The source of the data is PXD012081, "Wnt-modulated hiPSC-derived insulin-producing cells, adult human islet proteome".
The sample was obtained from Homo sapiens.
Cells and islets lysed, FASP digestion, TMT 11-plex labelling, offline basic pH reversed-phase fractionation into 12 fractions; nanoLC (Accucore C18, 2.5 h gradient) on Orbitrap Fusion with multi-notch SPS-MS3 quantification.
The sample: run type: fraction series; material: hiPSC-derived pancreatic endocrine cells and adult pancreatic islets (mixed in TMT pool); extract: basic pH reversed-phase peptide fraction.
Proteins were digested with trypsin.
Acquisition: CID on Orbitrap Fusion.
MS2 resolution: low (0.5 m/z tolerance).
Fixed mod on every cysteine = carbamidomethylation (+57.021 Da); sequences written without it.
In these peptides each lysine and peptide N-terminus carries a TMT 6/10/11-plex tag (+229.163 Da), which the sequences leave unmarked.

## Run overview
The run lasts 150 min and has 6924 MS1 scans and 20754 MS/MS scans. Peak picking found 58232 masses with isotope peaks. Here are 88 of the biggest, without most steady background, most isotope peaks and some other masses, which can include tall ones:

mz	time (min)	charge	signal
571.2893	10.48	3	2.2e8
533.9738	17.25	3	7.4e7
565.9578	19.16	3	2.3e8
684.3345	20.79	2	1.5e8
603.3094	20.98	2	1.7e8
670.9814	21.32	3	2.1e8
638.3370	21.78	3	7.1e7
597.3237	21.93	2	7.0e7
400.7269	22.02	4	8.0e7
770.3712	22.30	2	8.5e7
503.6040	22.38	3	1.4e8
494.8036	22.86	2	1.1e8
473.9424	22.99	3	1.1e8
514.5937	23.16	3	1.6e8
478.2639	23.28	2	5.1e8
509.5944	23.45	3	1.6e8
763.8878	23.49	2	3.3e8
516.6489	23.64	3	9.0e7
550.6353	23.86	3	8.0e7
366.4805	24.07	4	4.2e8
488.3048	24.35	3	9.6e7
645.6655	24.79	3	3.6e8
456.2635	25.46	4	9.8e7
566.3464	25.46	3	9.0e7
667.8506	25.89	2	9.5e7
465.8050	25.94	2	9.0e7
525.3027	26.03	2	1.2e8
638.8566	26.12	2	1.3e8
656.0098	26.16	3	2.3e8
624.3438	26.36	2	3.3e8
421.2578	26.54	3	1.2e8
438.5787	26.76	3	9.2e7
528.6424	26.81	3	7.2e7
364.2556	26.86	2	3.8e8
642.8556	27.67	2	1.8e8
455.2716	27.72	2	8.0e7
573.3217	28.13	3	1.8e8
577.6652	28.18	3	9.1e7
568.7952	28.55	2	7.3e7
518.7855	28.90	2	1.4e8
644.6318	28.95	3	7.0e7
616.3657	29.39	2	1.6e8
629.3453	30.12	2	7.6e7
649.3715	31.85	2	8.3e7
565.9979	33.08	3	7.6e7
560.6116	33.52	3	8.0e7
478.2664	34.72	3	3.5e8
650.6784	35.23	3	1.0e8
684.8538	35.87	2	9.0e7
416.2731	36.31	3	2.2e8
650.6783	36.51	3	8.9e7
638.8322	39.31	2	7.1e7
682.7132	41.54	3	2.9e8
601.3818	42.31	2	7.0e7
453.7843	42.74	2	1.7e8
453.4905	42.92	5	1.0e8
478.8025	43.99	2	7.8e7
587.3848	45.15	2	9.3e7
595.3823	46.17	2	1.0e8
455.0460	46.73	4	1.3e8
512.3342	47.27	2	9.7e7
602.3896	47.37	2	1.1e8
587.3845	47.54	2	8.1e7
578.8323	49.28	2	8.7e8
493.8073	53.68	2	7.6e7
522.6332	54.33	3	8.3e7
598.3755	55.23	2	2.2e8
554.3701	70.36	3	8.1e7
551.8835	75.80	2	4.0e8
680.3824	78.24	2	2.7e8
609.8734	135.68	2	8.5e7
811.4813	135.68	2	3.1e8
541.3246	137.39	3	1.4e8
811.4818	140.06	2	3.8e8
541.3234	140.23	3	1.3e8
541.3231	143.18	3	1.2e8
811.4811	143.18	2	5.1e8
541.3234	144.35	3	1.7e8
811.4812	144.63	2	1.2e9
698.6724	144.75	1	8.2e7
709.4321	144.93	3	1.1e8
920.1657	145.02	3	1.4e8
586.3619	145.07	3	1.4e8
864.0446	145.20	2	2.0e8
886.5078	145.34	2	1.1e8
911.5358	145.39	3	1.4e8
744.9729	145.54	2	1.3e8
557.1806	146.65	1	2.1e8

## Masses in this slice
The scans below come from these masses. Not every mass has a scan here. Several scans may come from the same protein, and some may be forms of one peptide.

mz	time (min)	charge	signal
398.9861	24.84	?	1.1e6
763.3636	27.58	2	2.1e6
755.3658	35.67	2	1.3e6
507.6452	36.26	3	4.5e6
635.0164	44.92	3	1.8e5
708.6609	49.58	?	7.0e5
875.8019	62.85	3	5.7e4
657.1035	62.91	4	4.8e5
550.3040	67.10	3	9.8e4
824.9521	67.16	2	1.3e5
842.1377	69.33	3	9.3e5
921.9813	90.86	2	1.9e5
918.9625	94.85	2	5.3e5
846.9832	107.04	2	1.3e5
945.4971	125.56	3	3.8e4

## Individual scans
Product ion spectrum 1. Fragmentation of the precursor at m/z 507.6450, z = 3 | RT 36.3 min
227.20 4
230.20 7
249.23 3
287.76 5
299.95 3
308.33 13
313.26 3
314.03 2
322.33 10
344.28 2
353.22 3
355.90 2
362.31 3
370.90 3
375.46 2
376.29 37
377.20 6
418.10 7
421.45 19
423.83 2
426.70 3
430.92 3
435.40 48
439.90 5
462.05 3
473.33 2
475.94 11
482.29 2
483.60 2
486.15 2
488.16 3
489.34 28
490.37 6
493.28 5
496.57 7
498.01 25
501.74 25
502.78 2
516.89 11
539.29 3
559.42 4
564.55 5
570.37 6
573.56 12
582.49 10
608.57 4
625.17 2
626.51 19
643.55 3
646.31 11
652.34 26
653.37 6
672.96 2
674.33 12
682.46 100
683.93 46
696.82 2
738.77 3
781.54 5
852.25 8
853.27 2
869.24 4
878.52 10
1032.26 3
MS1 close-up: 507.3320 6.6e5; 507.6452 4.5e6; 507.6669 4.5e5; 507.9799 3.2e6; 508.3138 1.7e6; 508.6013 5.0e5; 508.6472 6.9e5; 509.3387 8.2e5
Fragment ions: 322.33 (b4²⁺), 370.90 (b5²⁺), 376.29 (y1), 377.20 (y1 13C), 435.40 (b6²⁺), 439.90 (y5²⁺), 489.34 (y2), 490.37 (y2 13C), 501.74 (precursor-H2O³⁺), 516.89 (b7²⁺), 573.56 (b8²⁺), 643.55 (b4), 652.34 (y3), 653.37 (y3 13C), 781.54 (y4), 878.52 (y5)
First choice: RIGSPEYIK (confident)
Source protein: EGF-like repeat and discoidin I-like domain-containing protein 3 (EDIL3, O43854)

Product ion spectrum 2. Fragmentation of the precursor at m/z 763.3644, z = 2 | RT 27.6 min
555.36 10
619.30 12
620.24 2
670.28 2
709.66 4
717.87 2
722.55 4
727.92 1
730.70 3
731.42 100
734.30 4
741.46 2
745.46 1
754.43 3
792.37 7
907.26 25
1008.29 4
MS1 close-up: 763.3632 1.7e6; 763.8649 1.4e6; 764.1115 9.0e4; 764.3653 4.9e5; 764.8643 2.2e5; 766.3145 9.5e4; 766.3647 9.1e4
Fragment ions: 619.30 (y5), 620.24 (y5 13C), 734.30 (y6), 754.43 (precursor-H2O²⁺), 792.37 (b5), 907.26 (b6), 1008.29 (b7)
First choice: SLCSDDTPM[Oxidation]VR (probable)
Source protein: Serine/threonine-protein phosphatase 2A 65 kDa regulatory subunit A beta isoform (PPP2R1B, P30154)

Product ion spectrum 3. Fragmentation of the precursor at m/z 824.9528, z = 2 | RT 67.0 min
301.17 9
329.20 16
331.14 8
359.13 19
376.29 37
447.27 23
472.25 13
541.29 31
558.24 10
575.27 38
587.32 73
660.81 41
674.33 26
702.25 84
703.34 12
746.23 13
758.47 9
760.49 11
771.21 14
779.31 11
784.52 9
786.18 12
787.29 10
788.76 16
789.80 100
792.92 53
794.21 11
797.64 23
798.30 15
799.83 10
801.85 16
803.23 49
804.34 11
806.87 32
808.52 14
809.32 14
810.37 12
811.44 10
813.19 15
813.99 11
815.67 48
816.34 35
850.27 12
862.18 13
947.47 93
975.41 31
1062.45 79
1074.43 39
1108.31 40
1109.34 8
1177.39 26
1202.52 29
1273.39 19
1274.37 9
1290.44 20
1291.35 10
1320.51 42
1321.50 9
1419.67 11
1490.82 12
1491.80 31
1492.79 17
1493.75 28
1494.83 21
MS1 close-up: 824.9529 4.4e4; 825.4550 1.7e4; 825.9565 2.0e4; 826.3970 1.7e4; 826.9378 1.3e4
Fragment ions: 331.14 (a1), 359.13 (b1), 376.29 (y1), 447.27 (y2), 472.25 (b2), 558.24 (y3-NH3), 575.27 (y3), 587.32 (b3), 674.33 (y4), 702.25 (b4), 703.34 (b4 13C), 815.67 (precursor-H2O²⁺), 862.18 (b5), 947.47 (y6), 975.41 (b6), 1062.45 (y7), 1074.43 (b7), 1177.39 (y8), 1202.52 (b8)
First choice: EIDDCLVQAK (confident)
Source protein: Receptor expression-enhancing protein 1 (REEP1, Q9H902)

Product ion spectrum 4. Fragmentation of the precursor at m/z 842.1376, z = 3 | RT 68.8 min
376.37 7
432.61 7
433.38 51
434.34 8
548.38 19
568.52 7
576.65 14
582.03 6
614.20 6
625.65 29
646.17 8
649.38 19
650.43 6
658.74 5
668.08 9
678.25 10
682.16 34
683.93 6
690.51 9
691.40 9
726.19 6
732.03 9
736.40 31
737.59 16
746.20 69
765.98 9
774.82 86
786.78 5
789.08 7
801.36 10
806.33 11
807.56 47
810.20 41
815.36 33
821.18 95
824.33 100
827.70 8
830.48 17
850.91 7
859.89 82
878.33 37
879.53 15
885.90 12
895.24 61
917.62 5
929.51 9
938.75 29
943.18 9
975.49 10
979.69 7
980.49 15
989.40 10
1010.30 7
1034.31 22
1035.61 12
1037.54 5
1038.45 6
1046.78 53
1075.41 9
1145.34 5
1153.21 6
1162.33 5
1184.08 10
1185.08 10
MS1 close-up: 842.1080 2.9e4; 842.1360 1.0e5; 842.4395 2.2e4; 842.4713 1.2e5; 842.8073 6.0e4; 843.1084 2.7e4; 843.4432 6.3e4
Fragment ions: 376.37 (y1), 433.38 (y2), 434.34 (y2 13C), 548.38 (y3), 568.52 (b6²⁺), 582.03 (y10²⁺), 625.65 (b7²⁺), 649.38 (y4), 650.43 (y4 13C), 682.16 (b8²⁺), 736.40 (y5), 737.59 (y5 13C), 746.20 (y13²⁺ or b9²⁺), 774.82 (b10²⁺), 807.56 (y6), 824.33 (b11²⁺), 859.89 (b12²⁺), 878.33 (y7), 895.24 (b13²⁺), 929.51 (b14-H2O²⁺), 938.75 (b14²⁺), 989.40 (b15²⁺), 1037.54 (b16-H2O²⁺), 1046.78 (b16²⁺), 1075.41 (b17²⁺)
First choice: NKGEFTNLQGVAASTN[Deamidated]GK (confident)
Source protein: Tripartite motif-containing protein 2 (TRIM2, Q9C040)

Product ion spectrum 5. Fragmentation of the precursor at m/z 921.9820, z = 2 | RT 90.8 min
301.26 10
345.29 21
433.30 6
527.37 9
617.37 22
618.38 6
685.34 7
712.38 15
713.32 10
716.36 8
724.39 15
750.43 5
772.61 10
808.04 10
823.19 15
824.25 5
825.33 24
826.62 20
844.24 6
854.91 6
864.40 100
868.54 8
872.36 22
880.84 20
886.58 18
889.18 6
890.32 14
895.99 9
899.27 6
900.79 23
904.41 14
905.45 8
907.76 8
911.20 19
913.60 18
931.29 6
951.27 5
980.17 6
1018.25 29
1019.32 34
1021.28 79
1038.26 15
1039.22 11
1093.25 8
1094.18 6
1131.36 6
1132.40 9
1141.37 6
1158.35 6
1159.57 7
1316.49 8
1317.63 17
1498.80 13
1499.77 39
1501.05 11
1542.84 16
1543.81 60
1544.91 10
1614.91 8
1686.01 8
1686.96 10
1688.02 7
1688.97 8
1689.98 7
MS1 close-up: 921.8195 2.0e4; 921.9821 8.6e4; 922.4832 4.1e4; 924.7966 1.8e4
Fragment ions: 301.26 (b1), 345.29 (y3), 527.37 (b3), 685.34 (y6-H2O), 712.38 (b5), 825.33 (b6), 904.41 (y8-NH3 or b7-H2O), 1316.49 (y12), 1498.80 (b12), 1542.84 (y14)
First choice: APEGQLPAFNEDGLR (probable)
Source protein: DNA replication complex GINS protein PSF1 (GINS1, Q14691)

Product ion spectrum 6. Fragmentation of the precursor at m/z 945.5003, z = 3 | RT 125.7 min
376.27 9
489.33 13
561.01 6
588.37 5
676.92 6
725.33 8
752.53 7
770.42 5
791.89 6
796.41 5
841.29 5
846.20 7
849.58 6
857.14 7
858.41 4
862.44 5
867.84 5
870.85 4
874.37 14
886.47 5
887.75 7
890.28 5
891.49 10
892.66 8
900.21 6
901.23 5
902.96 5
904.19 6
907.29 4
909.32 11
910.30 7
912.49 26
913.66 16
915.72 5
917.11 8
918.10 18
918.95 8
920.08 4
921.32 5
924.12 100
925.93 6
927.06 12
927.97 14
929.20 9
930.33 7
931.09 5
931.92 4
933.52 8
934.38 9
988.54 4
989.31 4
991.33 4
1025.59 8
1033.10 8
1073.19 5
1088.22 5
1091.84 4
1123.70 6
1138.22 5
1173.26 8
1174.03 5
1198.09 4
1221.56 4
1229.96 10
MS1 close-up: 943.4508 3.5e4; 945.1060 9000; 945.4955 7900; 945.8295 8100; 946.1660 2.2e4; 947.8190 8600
Fragment ions: 376.27 (y1), 489.33 (y2), 588.37 (y3), 676.92 (b10²⁺), 725.33 (y4), 796.41 (y5), 862.44 (b6), 1025.59 (y7), 1073.19 (y17²⁺), 1123.70 (y18²⁺), 1229.96 (b20²⁺)
First choice: TEETATEM[Oxidation]LTSELQTQAHVIK (confident)
Source protein: A-kinase anchor protein 12 (AKAP12, Q02952)

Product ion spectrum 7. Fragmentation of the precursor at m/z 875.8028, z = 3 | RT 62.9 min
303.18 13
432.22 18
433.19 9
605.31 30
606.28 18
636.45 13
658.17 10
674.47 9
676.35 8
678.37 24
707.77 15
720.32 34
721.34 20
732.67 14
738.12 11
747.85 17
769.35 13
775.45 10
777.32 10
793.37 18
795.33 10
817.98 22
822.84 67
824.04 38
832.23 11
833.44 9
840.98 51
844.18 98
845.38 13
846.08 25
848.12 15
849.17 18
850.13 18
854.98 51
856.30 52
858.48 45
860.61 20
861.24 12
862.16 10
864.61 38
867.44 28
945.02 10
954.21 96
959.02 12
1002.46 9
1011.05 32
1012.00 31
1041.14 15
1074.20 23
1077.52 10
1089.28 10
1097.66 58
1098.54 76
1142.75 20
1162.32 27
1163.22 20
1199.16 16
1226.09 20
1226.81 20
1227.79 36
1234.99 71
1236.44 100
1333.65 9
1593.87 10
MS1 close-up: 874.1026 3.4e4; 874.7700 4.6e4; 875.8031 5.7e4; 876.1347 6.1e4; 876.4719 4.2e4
Fragment ions: 303.18 (y2), 432.22 (y3), 605.31 (b3), 674.47 (y12³⁺), 676.35 (y5), 720.32 (b4), 721.34 (b4 13C), 817.98 (b14³⁺), 1011.05 (y12²⁺), 1077.52 (b5), 1097.66 (b12²⁺), 1162.32 (b13²⁺), 1226.09 (b14²⁺)
First choice: LFDDKLQNCKEDEQR (probable)
Source protein: Oxysterol-binding protein-related protein 9 (OSBPL9, Q96SU4)

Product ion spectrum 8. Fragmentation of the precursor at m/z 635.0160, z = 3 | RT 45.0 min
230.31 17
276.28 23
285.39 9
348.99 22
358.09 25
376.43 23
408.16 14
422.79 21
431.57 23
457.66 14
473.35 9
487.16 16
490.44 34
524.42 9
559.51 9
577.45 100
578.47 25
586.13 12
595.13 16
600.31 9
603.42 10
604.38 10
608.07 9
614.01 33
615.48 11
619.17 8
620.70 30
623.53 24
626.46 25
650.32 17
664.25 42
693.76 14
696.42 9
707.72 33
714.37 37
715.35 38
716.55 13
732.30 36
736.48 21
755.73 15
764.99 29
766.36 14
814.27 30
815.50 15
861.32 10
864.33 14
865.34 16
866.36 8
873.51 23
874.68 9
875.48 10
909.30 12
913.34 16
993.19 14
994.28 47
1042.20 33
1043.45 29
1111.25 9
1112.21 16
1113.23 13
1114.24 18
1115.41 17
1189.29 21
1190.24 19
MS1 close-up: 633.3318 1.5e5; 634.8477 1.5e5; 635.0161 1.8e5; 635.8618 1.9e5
Fragment ions: 376.43 (y1), 473.35 (y2-NH3 or y10³⁺), 487.16 (b2), 490.44 (y2), 577.45 (y3), 578.47 (y3 13C), 595.13 (y8²⁺ or b8²⁺), 664.25 (b9²⁺), 696.42 (y4-H2O), 707.72 (b10²⁺), 714.37 (y4), 715.35 (b4), 814.27 (b5), 861.32 (y5), 913.34 (b6)
First choice: EQVEVVEFHSNK (confident)
Source protein: 40S small subunit processome assembly factor 1 (FSAF1, Q8NDD1)

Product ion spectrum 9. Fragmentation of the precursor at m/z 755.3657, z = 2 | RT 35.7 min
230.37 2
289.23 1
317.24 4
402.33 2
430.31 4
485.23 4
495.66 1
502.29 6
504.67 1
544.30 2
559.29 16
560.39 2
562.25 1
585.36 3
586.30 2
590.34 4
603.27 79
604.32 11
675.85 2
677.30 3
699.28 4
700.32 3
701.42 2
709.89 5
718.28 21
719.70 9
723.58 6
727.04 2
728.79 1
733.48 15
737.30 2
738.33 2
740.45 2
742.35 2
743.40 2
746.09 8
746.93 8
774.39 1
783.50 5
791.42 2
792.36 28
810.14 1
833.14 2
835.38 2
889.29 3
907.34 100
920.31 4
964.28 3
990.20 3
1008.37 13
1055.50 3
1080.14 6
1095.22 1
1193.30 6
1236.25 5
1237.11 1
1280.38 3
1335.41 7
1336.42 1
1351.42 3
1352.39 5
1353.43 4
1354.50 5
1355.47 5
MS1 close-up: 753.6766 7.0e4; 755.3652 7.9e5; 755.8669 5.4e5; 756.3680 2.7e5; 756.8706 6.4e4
Compared with scan 2, this peptide measures about 16.00 Da lighter. Shared peaks include that scan's b5, b6 and b7. Shifted by that mass: scan 2's y5 to 603.27, y6 to 718.28.
Fragment ions: 317.24 (b1), 430.31 (b2), 485.23 (y4-NH3), 502.29 (y4), 585.36 (y5-H2O), 590.34 (b3), 603.27 (y5), 604.32 (y5 13C), 677.30 (b4), 718.28 (y6), 792.36 (b5), 889.29 (b6-H2O), 907.34 (b6), 920.31 (y8), 1008.37 (b7), 1335.41 (b10), 1336.42 (b10 13C)
First choice: SLCSDDTPMVR (confident)
Source protein: Serine/threonine-protein phosphatase 2A 65 kDa regulatory subunit A beta isoform (PPP2R1B, P30154)

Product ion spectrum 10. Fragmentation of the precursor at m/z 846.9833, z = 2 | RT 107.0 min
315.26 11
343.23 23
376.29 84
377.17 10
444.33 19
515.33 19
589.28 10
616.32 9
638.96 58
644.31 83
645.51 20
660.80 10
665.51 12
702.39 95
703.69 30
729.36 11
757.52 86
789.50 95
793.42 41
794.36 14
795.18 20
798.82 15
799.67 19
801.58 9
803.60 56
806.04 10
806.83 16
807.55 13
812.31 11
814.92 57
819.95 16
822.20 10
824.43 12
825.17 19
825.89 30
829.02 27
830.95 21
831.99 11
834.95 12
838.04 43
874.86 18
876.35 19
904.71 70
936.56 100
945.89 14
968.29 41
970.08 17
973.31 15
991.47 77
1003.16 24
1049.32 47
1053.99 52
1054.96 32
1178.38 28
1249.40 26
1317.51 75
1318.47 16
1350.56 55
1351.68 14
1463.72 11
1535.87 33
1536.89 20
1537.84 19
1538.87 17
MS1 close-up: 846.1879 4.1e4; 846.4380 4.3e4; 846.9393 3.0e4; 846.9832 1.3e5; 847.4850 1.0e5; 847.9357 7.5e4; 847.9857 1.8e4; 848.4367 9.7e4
Fragment ions: 315.26 (a1), 343.23 (b1), 376.29 (y1), 377.17 (y1 13C), 444.33 (b2), 515.33 (b3), 616.32 (a4 or y9-H2O²⁺), 644.31 (b4), 645.51 (b4 13C), 702.39 (y4), 757.52 (b5), 789.50 (y5), 838.04 (precursor-H2O²⁺), 904.71 (b6), 936.56 (y6), 991.47 (b7), 1049.32 (y7), 1178.38 (y8), 1249.40 (y9), 1317.51 (b10), 1318.47 (b10 13C), 1350.56 (y10), 1351.68 (y10 13C)
First choice: ITAEIFSPNDK (confident)
Source protein: Oxysterol-binding protein-related protein 9 (OSBPL9, Q96SU4)

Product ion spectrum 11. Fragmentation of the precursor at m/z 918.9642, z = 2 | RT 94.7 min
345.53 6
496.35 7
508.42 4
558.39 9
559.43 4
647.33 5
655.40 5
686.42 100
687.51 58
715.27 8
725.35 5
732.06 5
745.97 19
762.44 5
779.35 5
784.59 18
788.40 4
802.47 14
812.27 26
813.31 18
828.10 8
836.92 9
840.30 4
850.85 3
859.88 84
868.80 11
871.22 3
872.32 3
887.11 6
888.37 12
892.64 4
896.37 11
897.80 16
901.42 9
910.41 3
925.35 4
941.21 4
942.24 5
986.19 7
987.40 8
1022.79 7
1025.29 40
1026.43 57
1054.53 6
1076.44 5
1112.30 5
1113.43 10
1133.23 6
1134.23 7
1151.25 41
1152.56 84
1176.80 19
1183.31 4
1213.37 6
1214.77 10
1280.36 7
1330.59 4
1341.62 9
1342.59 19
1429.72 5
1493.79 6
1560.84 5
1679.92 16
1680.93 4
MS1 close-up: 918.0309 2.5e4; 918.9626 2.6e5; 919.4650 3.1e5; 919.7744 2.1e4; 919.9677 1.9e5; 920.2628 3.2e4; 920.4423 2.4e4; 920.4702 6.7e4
Fragment ions: 496.35 (y4), 558.39 (b3), 559.43 (b3 13C), 686.42 (b4), 687.51 (b4 13C), 725.35 (y6), 812.27 (y7), 896.37 (b6), 941.21 (y8), 1025.29 (b7), 1054.53 (y9), 1151.25 (y10), 1341.62 (b10)
First choice: TNLQPLESTQSQDF (confident)
Source protein: DNA replication complex GINS protein PSF2 (GINS2, Q9Y248)

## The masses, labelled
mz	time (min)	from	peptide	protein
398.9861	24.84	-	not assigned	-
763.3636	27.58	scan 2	SLCSDDTPM[Oxidation]VR	PPP2R1B
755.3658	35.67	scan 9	SLCSDDTPMVR	PPP2R1B
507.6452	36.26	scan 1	RIGSPEYIK	EDIL3
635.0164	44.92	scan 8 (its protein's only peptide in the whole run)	EQVEVVEFHSNK	FSAF1 (rests on one peptide)
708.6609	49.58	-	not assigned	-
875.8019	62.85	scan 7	LFDDKLQNCKEDEQR	OSBPL9
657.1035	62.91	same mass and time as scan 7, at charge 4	LFDDKLQNCKEDEQR	OSBPL9
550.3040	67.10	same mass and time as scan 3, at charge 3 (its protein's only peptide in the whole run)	EIDDCLVQAK	REEP1 (rests on one peptide)
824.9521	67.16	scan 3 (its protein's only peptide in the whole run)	EIDDCLVQAK	REEP1 (rests on one peptide)
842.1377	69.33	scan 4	NKGEFTNLQGVAASTN[Deamidated]GK	TRIM2
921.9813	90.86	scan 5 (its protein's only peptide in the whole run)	APEGQLPAFNEDGLR	GINS1 (rests on one peptide)
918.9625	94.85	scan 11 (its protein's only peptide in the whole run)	TNLQPLESTQSQDF	GINS2 (rests on one peptide)
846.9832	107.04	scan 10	ITAEIFSPNDK	OSBPL9
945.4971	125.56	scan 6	TEETATEM[Oxidation]LTSELQTQAHVIK	AKAP12

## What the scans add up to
- Scans 7 and 10: 2 peptides of Oxysterol-binding protein-related protein 9 (OSBPL9, Q96SU4). These scans cover residues 139-153 and 605-615 of its 736 residues.